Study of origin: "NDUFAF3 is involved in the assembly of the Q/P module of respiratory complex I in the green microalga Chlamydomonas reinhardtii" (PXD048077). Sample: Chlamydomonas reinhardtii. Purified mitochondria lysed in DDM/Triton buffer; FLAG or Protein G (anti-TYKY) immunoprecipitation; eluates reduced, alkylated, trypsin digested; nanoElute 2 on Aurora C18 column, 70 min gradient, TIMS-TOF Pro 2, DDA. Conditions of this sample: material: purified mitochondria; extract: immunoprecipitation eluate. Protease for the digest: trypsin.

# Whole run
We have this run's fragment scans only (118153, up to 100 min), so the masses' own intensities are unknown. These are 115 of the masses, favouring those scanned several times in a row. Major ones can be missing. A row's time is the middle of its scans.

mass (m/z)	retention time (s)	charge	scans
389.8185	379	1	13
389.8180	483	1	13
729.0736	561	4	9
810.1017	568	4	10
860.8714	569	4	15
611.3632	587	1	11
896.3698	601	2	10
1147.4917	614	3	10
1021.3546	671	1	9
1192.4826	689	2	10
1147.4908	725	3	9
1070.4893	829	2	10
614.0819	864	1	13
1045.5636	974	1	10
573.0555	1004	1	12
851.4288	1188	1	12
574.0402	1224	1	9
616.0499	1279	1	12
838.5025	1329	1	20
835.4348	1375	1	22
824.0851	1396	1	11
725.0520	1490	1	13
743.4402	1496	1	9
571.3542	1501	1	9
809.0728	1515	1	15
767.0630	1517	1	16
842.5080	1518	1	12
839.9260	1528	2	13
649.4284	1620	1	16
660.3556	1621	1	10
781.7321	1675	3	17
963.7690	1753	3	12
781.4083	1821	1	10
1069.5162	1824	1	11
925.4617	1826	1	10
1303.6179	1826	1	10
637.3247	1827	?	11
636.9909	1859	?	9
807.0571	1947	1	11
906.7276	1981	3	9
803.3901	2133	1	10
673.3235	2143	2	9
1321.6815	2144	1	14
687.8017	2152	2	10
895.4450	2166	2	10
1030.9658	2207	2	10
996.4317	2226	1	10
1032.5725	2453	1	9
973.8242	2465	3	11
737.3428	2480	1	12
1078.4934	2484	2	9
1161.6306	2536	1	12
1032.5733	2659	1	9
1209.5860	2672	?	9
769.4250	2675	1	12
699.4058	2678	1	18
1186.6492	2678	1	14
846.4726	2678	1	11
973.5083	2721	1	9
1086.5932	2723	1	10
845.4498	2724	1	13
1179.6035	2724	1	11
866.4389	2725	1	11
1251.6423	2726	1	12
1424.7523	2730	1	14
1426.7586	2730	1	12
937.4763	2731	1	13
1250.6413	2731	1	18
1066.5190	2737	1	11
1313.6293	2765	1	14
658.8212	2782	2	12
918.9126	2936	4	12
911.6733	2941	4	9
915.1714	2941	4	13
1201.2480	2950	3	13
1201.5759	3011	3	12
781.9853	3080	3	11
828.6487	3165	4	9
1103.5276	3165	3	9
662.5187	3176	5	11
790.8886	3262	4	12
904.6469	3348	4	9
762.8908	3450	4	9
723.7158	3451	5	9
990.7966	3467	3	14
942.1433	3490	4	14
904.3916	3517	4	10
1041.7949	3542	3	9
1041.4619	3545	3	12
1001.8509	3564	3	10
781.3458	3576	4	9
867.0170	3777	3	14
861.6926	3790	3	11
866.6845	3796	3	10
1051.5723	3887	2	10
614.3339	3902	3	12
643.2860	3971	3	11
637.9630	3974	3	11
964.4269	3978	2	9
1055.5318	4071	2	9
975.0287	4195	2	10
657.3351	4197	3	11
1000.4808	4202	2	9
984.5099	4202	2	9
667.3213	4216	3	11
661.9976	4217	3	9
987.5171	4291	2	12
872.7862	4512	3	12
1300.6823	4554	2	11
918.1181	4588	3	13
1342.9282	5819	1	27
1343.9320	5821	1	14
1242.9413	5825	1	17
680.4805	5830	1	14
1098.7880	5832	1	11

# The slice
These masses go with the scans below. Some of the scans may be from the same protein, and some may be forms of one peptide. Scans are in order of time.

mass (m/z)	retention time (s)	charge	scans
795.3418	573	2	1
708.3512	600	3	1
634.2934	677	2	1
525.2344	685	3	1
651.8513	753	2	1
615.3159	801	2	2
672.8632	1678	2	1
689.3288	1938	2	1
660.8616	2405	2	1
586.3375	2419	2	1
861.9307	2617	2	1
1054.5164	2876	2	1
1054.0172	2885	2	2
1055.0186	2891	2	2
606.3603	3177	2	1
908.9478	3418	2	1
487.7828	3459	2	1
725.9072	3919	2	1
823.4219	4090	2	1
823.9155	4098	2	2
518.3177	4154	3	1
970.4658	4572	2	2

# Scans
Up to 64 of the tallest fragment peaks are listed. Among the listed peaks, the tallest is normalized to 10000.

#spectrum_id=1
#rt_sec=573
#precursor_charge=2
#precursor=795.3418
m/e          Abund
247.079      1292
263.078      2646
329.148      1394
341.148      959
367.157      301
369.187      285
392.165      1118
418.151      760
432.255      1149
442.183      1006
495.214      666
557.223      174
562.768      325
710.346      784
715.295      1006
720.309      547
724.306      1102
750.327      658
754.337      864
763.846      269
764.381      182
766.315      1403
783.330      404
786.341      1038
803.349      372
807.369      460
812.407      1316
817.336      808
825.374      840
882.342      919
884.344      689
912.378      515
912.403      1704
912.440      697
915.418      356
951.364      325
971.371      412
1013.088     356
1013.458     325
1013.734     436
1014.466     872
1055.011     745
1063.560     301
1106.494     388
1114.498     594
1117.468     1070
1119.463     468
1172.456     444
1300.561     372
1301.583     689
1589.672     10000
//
Ranking:
  AAM[Oxidation]DATTSDYDREK, probability 99%
From: Mitochondrial chaperonin 60 (cpn60C, I2FKQ9)
Matched peaks: 1589.672 [prec] | 912.403 [y7] | 432.255 [y3] | 724.306 [y12++] | 786.341 [prec-H2O++] | 715.295 [y12-H2O++] | 825.374 [y6] | 710.346 [y5] | 1114.498 [y9] | 807.369 [y6-H2O] | 1300.561 [y11] | 1013.458 [y8]

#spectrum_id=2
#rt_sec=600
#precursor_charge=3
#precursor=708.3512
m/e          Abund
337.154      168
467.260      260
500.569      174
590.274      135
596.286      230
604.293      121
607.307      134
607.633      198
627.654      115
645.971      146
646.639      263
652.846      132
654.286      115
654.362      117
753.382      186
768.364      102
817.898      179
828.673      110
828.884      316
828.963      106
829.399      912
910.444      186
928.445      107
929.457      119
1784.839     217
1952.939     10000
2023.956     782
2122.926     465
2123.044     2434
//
Ranking:
  AVAPQDIGFGGAGSRSDPHQR, probability 45%
From: Uncharacterized protein (CHLRE_13g566500v5, A0A2K3CZF0), if the peptide is right
Matched peaks: 1952.939 [y19] | 2123.044 [prec] | 828.884 [y16++] | 467.260 [b5] | 1784.839 [y17] | 604.293 [y12-NH3++]

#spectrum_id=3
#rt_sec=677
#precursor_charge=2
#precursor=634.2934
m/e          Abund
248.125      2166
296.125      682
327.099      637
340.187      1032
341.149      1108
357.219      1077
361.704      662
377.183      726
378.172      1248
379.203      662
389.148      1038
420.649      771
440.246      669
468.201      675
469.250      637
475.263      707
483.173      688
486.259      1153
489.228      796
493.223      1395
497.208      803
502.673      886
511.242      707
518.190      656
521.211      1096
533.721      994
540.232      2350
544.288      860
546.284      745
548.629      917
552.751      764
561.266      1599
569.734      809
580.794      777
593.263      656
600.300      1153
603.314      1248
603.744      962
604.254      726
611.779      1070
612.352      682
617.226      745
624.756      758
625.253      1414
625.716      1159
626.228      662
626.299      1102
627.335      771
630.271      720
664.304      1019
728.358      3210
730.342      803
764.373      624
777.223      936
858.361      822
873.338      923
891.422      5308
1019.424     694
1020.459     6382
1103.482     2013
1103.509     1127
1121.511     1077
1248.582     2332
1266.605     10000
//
Ranking:
  KDIENQYETQ, probability 99%
Matched peaks: 1020.459 [b8] | 891.422 [b7] | 728.358 [b6] | 540.232 [y4] | 248.125 [y2] | 561.266 [b9++] | 486.259 [b4] | 600.300 [b5] | 1103.509 [b9-H2O] | 357.219 [b3] | 1121.511 [b9] | 340.187 [b3-NH3] | 552.751 [b9-NH3++]

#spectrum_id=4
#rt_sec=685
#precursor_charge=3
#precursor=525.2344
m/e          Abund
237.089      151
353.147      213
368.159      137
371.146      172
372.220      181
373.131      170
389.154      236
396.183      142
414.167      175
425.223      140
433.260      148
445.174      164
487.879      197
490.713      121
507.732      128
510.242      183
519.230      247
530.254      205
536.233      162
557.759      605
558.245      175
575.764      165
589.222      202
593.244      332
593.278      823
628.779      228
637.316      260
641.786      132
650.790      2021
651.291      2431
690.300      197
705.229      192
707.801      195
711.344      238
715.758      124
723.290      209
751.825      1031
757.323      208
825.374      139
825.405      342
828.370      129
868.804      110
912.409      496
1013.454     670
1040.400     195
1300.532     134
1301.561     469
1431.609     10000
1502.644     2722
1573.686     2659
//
Compared with scan 1, the neutral mass is about 15.99 Da lighter. The peaks in common include scan 1's y6, y7 and y8.
Ranking:
  AAMDATTSDYDREK, probability 99%
From: Mitochondrial chaperonin 60 (cpn60C, I2FKQ9)
Matched peaks: 1431.609 [y12] | 1502.644 [y13] | 1573.686 [prec] | 651.291 [y11++ iso1] | 650.790 [y11++] | 751.825 [y13++] | 593.278 [y10++] | 1013.454 [y8] | 557.759 [y9++] | 912.409 [y7] | 519.230 [prec-H2O+++] | 389.154 [b4] | 530.254 [y4-NH3] | 707.801 [y12-NH3++] | 825.374 [y6] | 641.786 [y11-H2O++]

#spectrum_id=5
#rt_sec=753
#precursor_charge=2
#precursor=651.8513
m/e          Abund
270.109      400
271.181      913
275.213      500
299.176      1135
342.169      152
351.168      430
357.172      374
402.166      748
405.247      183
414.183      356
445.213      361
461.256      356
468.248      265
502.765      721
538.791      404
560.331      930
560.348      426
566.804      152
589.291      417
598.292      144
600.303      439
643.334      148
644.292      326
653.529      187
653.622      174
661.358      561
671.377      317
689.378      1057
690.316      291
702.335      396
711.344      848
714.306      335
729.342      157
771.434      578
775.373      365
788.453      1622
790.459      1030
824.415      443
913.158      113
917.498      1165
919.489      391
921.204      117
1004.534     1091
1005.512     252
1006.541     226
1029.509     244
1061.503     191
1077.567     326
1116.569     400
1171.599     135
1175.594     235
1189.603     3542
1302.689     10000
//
Ranking:
  IGGASEVEVGEKK, probability 99%
From: Mitochondrial chaperonin 60 (cpn60C, I2FKQ9)
Matched peaks: 1189.603 [y12] | 788.453 [y7] | 917.498 [y8] | 299.176 [b4] | 1004.534 [y9] | 689.378 [y6] | 502.765 [y9++] | 771.434 [y7-NH3] | 275.213 [y2] | 824.415 [b9-H2O] | 560.348 [y5] | 671.377 [y6-H2O] | 566.804 [y11++] | 643.334 [prec-NH3++] | 1171.599 [y12-H2O]

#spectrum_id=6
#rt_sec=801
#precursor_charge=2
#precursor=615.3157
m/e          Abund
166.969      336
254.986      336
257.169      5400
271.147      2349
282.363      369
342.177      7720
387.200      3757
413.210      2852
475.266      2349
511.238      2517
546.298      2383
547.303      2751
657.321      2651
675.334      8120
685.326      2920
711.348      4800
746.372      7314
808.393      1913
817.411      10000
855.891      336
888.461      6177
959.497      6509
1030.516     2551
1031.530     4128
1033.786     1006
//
Ranking:
  AQAAAAAEAAASAR, probability 99%
From: Dethiobiotin synthase (CHLRE_06g277200v5, A0A2K3DNQ7)
Matched peaks: 817.411 [y9] | 675.334 [y7] | 342.177 [b4] | 746.372 [y8] | 959.497 [y11] | 888.461 [y10] | 387.200 [y4-NH3] | 413.210 [b5] | 657.321 [y7-H2O] | 1030.516 [y12] | 546.298 [y6] | 475.266 [y5] | 808.393 [b10-H2O]

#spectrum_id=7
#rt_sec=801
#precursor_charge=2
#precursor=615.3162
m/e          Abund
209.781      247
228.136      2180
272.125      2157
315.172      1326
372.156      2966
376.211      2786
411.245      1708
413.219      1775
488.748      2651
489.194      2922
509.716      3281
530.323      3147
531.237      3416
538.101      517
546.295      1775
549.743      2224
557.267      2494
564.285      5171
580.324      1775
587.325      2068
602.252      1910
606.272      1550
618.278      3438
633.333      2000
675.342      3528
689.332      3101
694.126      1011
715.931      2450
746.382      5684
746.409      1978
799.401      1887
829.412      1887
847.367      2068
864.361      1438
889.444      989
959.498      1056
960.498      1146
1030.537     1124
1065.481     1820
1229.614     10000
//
Same precursor as scan 6 and at about the same time. The peaks in common include scan 6's b5, y6, y7, y8, y11 and y12.
Ranking:
  AQAAAAAEAAASAR, probability 90%
From: Dethiobiotin synthase (CHLRE_06g277200v5, A0A2K3DNQ7)
Matched peaks: 746.382 [y8] | 675.342 [y7] | 799.401 [y9-H2O] | 413.219 [b5] | 546.295 [y6] | 315.172 [y3-H2O] | 960.498 [y11 iso1] | 1030.537 [y12] | 959.498 [y11]

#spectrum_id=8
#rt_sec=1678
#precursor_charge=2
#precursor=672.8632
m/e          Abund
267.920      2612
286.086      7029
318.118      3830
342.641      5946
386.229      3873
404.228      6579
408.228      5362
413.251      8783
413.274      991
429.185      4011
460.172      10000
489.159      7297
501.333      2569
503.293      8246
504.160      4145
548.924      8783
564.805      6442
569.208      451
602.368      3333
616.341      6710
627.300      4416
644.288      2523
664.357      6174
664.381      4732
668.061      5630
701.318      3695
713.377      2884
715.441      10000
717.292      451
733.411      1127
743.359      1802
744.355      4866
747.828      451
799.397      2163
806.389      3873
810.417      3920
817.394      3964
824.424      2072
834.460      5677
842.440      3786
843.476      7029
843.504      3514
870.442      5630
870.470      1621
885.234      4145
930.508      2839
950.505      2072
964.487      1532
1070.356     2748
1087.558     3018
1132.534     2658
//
Ranking:
  AVSDEQLVVATGR, probability 99%
From: Dethiobiotin synthase (CHLRE_06g277200v5, A0A2K3DNQ7)
Matched peaks: 715.441 [y7] | 413.251 [y8-H2O++] | 503.293 [y5] | 404.228 [y4] | 664.357 [prec-NH3++] | 842.440 [b8] | 843.504 [y8] | 602.368 [y6] | 1087.558 [y10] | 824.424 [b8-H2O] | 743.359 [b7]

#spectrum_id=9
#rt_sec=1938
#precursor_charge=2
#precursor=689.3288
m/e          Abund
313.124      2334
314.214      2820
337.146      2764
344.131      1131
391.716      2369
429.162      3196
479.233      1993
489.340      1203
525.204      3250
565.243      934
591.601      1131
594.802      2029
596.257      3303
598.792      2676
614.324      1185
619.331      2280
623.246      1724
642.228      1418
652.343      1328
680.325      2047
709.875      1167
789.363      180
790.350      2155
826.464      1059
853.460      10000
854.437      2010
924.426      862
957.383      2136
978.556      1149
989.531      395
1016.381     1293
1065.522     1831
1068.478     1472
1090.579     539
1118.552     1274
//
Ranking:
  KPAAGYPPAPDMY, probability 90%
From: Mitochondrial chaperonin 60 (cpn60C, I2FKQ9)
Matched peaks: 853.460 [b9] | 525.204 [y4] | 598.792 [b12++] | 391.716 [b8++] | 313.124 [y2] | 790.350 [y7] | 680.325 [prec-H2O++] | 344.131 [int(PDM)]

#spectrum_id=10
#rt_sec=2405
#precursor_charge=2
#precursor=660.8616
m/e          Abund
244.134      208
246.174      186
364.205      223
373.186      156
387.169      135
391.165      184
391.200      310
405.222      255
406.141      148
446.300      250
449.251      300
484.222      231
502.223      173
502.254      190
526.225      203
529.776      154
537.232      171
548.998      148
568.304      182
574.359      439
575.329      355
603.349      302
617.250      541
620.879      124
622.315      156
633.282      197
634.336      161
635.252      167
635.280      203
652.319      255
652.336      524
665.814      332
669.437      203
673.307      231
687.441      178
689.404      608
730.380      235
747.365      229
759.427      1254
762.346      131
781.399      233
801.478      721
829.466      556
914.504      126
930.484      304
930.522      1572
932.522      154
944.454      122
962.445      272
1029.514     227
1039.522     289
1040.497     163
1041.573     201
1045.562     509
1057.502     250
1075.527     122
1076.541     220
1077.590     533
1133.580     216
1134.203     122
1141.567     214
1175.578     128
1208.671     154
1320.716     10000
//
Ranking:
  DKFENIGASLVK, probability 99%
From: Mitochondrial chaperonin 60 (cpn60C, I2FKQ9)
Matched peaks: 1320.716 [prec] | 930.522 [y9] | 801.478 [y8] | 617.250 [b5-NH3] | 1077.590 [y10] | 652.336 [prec-NH3++] | 574.359 [y6] | 391.200 [b3] | 603.349 [y11++] | 962.445 [b9] | 446.300 [y4] | 747.365 [b6] | 244.134 [b2] | 669.437 [y7-H2O] | 687.441 [y7] | 502.223 [b4-H2O] | 373.186 [b3-H2O] | 944.454 [b9-H2O] | 1075.527 [b10]
Apparently also in the isolation window: STSGGTAALGC[Carbamidomethyl]LVK, charge 2, m/z 661.34; its peaks: 633.282 [b8] | 689.404 [y6] | 932.522 [y9] | 1175.578 [b13]

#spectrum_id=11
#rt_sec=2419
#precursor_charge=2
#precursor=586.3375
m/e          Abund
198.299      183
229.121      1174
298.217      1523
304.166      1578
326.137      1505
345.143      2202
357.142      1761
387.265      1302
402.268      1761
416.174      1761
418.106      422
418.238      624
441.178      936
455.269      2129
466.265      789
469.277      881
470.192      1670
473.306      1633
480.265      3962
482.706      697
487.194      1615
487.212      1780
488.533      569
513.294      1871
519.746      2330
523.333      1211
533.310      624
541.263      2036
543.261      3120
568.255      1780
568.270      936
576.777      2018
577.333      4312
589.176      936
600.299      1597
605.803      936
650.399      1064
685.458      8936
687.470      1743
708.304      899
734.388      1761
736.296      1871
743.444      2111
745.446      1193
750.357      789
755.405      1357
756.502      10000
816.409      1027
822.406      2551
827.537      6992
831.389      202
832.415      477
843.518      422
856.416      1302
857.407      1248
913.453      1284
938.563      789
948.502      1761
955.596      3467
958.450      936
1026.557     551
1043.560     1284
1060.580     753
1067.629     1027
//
Ranking:
  SEQAAVLAAAIK, probability 99%
From: Uncharacterized protein (CHLRE_13g581600v5, A8HTX7)
Matched peaks: 756.502 [y8] | 685.458 [y7] | 827.537 [y9] | 577.333 [prec-H2O++] | 955.596 [y10] | 345.143 [b3] | 487.212 [b5] | 402.268 [y4] | 416.174 [b4] | 470.192 [b5-NH3] | 473.306 [y5] | 1067.629 [y11-NH3] | 568.270 [b6-H2O] | 938.563 [y10-NH3]

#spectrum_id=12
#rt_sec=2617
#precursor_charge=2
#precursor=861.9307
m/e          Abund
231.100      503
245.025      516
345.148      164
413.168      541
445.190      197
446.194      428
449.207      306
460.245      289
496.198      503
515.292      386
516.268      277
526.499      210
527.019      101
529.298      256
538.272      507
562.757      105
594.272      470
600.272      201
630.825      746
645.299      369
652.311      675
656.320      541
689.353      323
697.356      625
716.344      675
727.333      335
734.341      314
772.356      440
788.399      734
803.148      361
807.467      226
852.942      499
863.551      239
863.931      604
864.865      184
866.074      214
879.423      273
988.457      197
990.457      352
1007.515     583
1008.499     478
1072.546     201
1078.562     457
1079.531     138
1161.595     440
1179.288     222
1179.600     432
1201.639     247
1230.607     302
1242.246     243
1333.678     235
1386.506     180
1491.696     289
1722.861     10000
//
Ranking:
  TLDDVTAKLDNFDQK, probability 99%
From: Mitochondrial chaperonin 60 (cpn60C, I2FKQ9)
Matched peaks: 1722.861 [prec] | 630.825 [y11-H2O++] | 716.344 [b7] | 697.356 [y12++] | 1007.515 [y8] | 852.942 [prec-H2O++] | 1078.562 [y9] | 1161.595 [y10-H2O] | 1179.600 [y10] | 645.299 [b6] | 1491.696 [y13-NH3] | 879.423 [y7] | 1333.678 [b12] | 1072.546 [b10] | 445.190 [b4]

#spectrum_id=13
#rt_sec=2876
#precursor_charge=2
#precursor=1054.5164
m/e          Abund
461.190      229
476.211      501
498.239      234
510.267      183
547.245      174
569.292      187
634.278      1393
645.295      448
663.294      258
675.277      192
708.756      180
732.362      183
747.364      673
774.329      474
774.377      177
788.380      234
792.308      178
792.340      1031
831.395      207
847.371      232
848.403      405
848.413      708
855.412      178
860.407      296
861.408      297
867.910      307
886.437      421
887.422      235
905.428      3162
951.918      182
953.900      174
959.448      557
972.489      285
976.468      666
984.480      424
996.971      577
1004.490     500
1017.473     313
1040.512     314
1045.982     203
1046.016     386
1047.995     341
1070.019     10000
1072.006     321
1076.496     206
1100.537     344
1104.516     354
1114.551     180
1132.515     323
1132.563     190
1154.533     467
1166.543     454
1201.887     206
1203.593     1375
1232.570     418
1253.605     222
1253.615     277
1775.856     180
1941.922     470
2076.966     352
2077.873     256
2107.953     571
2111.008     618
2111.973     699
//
Ranking:
  MISTTEEIAQVGTISAN[Deamidated]GER, probability 95%
From: Mitochondrial chaperonin 60 (cpn60C, I2FKQ9)
Matched peaks: 905.428 [b8] | 634.278 [y6] | 1203.593 [b11] | 792.340 [b7] | 848.413 [y8] | 747.364 [y7] | 976.468 [b9] | 476.211 [y4] | 1004.490 [y10] | 774.329 [b7-H2O] | 645.295 [b6-H2O] | 1046.016 [prec-NH3++] | 1104.516 [b10] | 663.294 [b6] | 887.422 [b8-H2O] | 461.190 [int(TTEE)] | 831.395 [y8-NH3] | 1132.563 [y11] | 1114.551 [y11-H2O] | 547.245 [y5]

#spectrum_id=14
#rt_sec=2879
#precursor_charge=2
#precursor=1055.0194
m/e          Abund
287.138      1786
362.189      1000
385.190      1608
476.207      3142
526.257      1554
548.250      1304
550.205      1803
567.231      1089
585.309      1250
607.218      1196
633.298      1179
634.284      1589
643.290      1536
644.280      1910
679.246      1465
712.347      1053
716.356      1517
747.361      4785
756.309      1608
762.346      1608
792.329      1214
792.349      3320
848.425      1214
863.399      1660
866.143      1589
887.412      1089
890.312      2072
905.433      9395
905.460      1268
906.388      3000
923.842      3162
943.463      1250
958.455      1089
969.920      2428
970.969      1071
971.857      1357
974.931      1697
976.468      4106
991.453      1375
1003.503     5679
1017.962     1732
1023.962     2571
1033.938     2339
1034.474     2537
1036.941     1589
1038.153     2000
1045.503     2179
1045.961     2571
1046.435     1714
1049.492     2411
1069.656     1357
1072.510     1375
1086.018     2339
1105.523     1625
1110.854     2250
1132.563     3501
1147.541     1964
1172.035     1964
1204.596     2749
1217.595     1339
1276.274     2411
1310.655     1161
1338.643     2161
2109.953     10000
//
Ranking:
  MISTTEEIAQVGTISAN[Deamidated]GER with an M+1 precursor, probability 85%
From: Mitochondrial chaperonin 60 (cpn60C, I2FKQ9)
Matched peaks: 905.433 [b8] | 747.361 [y7] | 976.468 [b9] | 1132.563 [y11] | 792.349 [b7] | 476.207 [y4] | 1045.503 [prec-H2O++] | 287.138 [y2-NH3] | 634.284 [y6] | 848.425 [y8] | 887.412 [b8-H2O] | 958.455 [b9-H2O]

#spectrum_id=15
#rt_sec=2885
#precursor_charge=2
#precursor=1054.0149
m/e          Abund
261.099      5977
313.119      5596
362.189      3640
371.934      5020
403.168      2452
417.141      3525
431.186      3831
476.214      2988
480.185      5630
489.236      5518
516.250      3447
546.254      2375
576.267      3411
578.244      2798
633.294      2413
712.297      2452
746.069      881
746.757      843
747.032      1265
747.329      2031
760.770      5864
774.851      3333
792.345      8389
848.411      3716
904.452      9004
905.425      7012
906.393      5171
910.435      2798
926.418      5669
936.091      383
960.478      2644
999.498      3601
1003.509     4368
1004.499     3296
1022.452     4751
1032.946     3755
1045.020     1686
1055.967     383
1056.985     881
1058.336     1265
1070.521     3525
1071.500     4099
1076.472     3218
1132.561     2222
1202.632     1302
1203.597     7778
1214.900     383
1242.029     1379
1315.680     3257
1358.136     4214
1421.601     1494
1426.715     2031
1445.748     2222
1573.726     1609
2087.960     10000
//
Relative to scan 13, this peptide measures about 1.00 Da lighter. Shared peaks include scan 13's b7, b8 and b11. Moved by the same mass: scan 13's y5 to 546.254, y10 to 1003.509.
Ranking:
  MISTTEEIAQVGTISANGER, probability 90%
From: Mitochondrial chaperonin 60 (cpn60C, I2FKQ9)
Matched peaks: 904.452 [y9] | 792.345 [b7] | 1203.597 [b11] | 905.425 [b8] | 1003.509 [y10] | 516.250 [b5-H2O] | 1315.680 [y13] | 633.294 [y6] | 546.254 [y5] | 1426.715 [y14-H2O] | 1045.020 [prec-H2O++] | 1202.632 [y12]

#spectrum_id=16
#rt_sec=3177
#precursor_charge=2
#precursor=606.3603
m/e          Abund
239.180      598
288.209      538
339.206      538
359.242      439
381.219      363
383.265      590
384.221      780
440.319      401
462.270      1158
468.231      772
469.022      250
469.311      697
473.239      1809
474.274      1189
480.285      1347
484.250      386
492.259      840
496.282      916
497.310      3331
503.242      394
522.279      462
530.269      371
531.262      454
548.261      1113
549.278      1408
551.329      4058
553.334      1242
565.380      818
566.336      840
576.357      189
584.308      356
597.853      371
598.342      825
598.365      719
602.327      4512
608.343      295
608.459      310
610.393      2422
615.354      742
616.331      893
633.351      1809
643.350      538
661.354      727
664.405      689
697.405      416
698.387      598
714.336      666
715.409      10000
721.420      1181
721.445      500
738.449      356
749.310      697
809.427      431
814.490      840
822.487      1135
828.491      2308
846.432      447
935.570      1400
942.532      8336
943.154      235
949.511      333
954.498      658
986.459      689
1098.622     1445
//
Ranking:
  IGVNIIQN[Deamidated]ALR, probability 98%
From: Mitochondrial chaperonin 60 (cpn60C, I2FKQ9)
Matched peaks: 715.409 [y6] | 942.532 [y8] | 602.327 [y5] | 497.310 [b5] | 610.393 [b6] | 828.491 [y7] | 1098.622 [y10] | 480.285 [b5-NH3] | 474.274 [y4] | 721.420 [b7-NH3] | 384.221 [b4] | 469.311 [a5] | 698.387 [y6-NH3] | 359.242 [y3] | 597.853 [prec-NH3++] | 738.449 [b7]

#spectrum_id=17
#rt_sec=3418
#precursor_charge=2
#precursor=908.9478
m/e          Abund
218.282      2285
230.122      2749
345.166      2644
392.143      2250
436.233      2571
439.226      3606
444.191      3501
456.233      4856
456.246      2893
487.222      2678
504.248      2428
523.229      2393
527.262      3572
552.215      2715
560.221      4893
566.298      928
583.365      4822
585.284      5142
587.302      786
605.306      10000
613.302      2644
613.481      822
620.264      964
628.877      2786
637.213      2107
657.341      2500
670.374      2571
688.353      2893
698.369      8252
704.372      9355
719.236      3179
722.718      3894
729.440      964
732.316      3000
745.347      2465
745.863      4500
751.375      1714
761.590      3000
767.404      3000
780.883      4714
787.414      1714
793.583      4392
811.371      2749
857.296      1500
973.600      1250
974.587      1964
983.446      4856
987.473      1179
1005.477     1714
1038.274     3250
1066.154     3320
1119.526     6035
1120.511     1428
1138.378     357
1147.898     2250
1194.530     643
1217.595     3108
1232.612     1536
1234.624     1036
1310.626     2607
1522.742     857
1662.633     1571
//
Ranking:
  VDLQEINN[Deamidated]WVQAQMK, probability 85%
  VDLQEIN[Deamidated]NWVQAQMK, probability 5%
Localization is not certain.
From: Pigment epithelium-derived factor (SERPINF1, Q95121, Bos taurus), a common contaminant
Matched peaks (top candidate): 605.306 [y5] | 704.372 [y6] | 698.369 [b6] | 1119.526 [y9] | 585.284 [b5] | 456.246 [b4] | 670.374 [a6] | 745.347 [y12++] | 1005.477 [y8] | 1232.612 [y10]

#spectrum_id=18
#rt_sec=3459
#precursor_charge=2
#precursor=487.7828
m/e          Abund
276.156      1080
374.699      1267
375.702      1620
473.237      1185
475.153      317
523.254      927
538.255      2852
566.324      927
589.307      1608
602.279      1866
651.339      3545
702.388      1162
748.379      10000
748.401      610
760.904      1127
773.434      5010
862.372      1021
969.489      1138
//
Ranking:
  LLPLFDEK, probability 99%
From: Dethiobiotin synthase (CHLRE_06g277200v5, A0A2K3DNQ7)
Matched peaks: 651.339 [y5] | 538.255 [y4] | 374.699 [y6++] | 276.156 [y2]

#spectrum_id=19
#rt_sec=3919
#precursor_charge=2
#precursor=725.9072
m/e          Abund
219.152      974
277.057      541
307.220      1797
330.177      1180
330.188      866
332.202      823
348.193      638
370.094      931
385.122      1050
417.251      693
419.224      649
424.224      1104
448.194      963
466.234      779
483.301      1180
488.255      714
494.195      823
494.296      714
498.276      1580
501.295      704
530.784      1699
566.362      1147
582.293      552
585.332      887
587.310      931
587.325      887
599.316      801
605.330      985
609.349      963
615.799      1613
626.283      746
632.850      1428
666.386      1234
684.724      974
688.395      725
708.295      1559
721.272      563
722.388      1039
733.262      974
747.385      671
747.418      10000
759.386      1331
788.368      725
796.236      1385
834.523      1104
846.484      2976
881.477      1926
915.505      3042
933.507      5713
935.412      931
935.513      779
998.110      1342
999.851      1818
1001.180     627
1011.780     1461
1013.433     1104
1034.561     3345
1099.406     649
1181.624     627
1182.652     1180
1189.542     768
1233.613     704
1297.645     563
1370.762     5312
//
Ranking:
  VAVFTSVPIAGSFR, probability 90%
From: Folylpolyglutamate synthase (CHLRE_03g176800v5, A0A2K3DXG0)
Matched peaks: 747.418 [y7] | 933.507 [y9] | 1034.561 [y10] | 915.505 [y9-H2O] | 846.484 [y8] | 605.330 [b6] | 587.325 [b6-H2O] | 466.234 [y4] | 417.251 [b4] | 348.193 [int(VFT)] | 1181.624 [y11]

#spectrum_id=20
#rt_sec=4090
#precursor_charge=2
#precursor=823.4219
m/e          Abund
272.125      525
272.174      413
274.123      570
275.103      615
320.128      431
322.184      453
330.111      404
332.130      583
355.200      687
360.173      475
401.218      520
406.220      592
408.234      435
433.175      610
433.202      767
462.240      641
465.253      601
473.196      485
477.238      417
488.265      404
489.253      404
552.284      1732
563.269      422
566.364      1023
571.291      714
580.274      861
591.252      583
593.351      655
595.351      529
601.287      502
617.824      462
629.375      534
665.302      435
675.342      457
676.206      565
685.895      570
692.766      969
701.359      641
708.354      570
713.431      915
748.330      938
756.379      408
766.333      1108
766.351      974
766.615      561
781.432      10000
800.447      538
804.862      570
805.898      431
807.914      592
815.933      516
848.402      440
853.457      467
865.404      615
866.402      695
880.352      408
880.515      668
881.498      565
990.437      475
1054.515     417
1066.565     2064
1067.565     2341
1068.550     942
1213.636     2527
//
Ranking:
  N[Deamidated]GFLFGEVPINGQPR, probability 95%
From: Uncharacterized protein (CHLRE_05g240800v5, A8J843)
Matched peaks: 781.432 [y7] | 1213.636 [y11] | 1067.565 [y10 iso1] | 1066.565 [y10] | 552.284 [a5] | 766.333 [b7] | 748.330 [b7-H2O] | 580.274 [b5] | 433.202 [b4] | 571.291 [y5] | 880.515 [y8] | 865.404 [b8] | 465.253 [int(GFLF)] | 320.128 [b3] | 272.174 [y2]

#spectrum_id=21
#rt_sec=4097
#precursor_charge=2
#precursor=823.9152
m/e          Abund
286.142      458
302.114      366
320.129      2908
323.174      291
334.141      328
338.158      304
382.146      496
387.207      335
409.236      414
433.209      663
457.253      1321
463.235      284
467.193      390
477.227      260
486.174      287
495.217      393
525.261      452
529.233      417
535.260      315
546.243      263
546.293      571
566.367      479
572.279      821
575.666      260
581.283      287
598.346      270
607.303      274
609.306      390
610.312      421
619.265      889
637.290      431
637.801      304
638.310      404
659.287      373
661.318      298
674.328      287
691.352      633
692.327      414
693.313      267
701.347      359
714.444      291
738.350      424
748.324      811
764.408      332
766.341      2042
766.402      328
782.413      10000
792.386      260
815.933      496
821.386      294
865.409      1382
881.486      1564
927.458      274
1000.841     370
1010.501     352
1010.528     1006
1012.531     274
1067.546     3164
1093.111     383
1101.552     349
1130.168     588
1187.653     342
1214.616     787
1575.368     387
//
Against scan 20, this peptide measures about 0.99 Da heavier. Recurring here: that scan's b3, b4, b7 and b8. Moved by the same mass: that scan's y5 to 572.279, y7 to 782.413, y8 to 881.486, y10 to 1067.546, y11 to 1214.616.
Ranking:
  N[Deamidated]GFLFGEVPIN[Deamidated]GQPR, probability 99%
From: Uncharacterized protein (CHLRE_05g240800v5, A8J843)
Matched peaks: 782.413 [y7] | 1067.546 [y10] | 320.129 [b3] | 766.341 [b7] | 881.486 [y8] | 865.409 [b8] | 457.253 [y4] | 1010.528 [y9] | 572.279 [y5] | 748.324 [b7-H2O] | 1214.616 [y11] | 433.209 [b4] | 286.142 [int(GEV)] | 637.290 [b6] | 738.350 [a7] | 609.306 [a6] | 302.114 [b3-H2O] | 334.141 [int(FGE)] | 766.402 [y14++]

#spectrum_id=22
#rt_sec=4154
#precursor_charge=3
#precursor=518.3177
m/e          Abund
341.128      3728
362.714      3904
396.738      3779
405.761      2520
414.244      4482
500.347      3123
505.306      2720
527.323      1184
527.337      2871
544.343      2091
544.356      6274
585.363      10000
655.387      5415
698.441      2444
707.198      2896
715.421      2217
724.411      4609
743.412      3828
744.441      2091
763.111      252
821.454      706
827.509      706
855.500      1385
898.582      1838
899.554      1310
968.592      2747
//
Ranking:
  RISGLQSLLPVLEK, probability 90%
From: Mitochondrial chaperonin 60 (cpn60C, I2FKQ9)
Matched peaks: 585.363 [y5] | 655.387 [b6] | 724.411 [b7-H2O] | 414.244 [b4] | 362.714 [b7-H2O++] | 527.337 [b5] | 968.592 [b9] | 505.306 [y9-NH3++] | 698.441 [y6] | 855.500 [b8] | 827.509 [a8]

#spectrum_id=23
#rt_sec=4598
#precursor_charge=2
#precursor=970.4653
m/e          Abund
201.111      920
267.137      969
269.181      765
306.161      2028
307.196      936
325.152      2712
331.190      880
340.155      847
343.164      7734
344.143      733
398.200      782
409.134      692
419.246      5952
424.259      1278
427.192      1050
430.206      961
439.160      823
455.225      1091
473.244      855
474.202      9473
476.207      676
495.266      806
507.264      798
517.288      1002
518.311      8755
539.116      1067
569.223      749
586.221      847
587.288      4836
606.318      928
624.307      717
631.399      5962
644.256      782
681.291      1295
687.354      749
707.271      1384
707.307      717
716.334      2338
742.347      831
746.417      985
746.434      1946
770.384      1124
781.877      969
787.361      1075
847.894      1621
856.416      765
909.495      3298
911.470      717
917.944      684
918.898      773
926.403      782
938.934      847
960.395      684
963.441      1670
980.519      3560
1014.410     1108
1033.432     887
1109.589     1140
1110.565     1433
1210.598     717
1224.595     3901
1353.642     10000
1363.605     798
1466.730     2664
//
Ranking:
  DLNMIEDEAYDLVLMR, probability 99%
From: Uncharacterized protein (CHLRE_05g240800v5, A8J843)
Matched peaks: 1353.642 [y11] | 474.202 [b4] | 518.311 [y4] | 343.164 [b3] | 631.399 [y5] | 419.246 [y3] | 587.288 [b5] | 1224.595 [y10] | 980.519 [y8] | 909.495 [y7] | 325.152 [b3-H2O] | 1466.730 [y12] | 716.334 [b6] | 306.161 [y2] | 847.894 [y14-NH3++] | 1014.410 [b9-NH3] | 746.417 [y6] | 856.416 [y14++] | 960.395 [b8]

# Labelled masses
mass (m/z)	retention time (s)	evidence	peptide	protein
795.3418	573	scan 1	AAM[Oxidation]DATTSDYDREK	cpn60C
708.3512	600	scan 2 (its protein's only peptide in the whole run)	AVAPQDIGFGGAGSRSDPHQR (only a guess)	Uncharacterized protein (A0A2K3CZF0), if the peptide is right (rests on one peptide)
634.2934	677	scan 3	KDIENQYETQ	-
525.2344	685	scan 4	AAMDATTSDYDREK	cpn60C
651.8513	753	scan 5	IGGASEVEVGEKK	cpn60C
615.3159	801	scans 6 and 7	AQAAAAAEAAASAR	Dethiobiotin synthase (A0A2K3DNQ7)
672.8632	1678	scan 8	AVSDEQLVVATGR	Dethiobiotin synthase (A0A2K3DNQ7)
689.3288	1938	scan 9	KPAAGYPPAPDMY	cpn60C
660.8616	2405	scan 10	DKFENIGASLVK	cpn60C
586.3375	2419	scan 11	SEQAAVLAAAIK	Uncharacterized protein (A8HTX7)
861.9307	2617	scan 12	TLDDVTAKLDNFDQK	cpn60C
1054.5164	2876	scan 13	MISTTEEIAQVGTISAN[Deamidated]GER	cpn60C
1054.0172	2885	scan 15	MISTTEEIAQVGTISANGER	cpn60C
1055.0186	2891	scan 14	MISTTEEIAQVGTISAN[Deamidated]GER with an M+1 precursor	cpn60C
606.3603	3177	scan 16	IGVNIIQN[Deamidated]ALR	cpn60C
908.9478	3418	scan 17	VDLQEINN[Deamidated]WVQAQMK (site uncertain)	SERPINF1 of Bos taurus, a contaminant
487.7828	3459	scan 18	LLPLFDEK	Dethiobiotin synthase (A0A2K3DNQ7)
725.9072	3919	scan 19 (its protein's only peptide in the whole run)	VAVFTSVPIAGSFR	Folylpolyglutamate synthase (A0A2K3DXG0) (rests on one peptide)
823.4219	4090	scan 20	N[Deamidated]GFLFGEVPINGQPR	Uncharacterized protein (A8J843)
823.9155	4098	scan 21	N[Deamidated]GFLFGEVPIN[Deamidated]GQPR	Uncharacterized protein (A8J843)
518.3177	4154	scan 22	RISGLQSLLPVLEK	cpn60C
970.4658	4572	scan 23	DLNMIEDEAYDLVLMR	Uncharacterized protein (A8J843)

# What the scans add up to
- Scans 1, 4, 5, 9, 10, 12, 13, 14, 15, 16 and 22: 8 peptides of Mitochondrial chaperonin 60 (cpn60C, I2FKQ9). These scans cover residues 91-102, 164-183, 253-266, 378-391, 408-420, 452-477 and 559-571 of its 571 residues.
- Scans 6, 7, 8 and 18: 3 peptides of Dethiobiotin synthase (CHLRE_06g277200v5, A0A2K3DNQ7). These scans cover residues 202-214, 735-748 and 925-932 of its 1106 residues.
- Scans 20, 21 and 23: 2 peptides of Uncharacterized protein (CHLRE_05g240800v5, A8J843). These scans cover residues 44-58 and 130-145 of its 172 residues.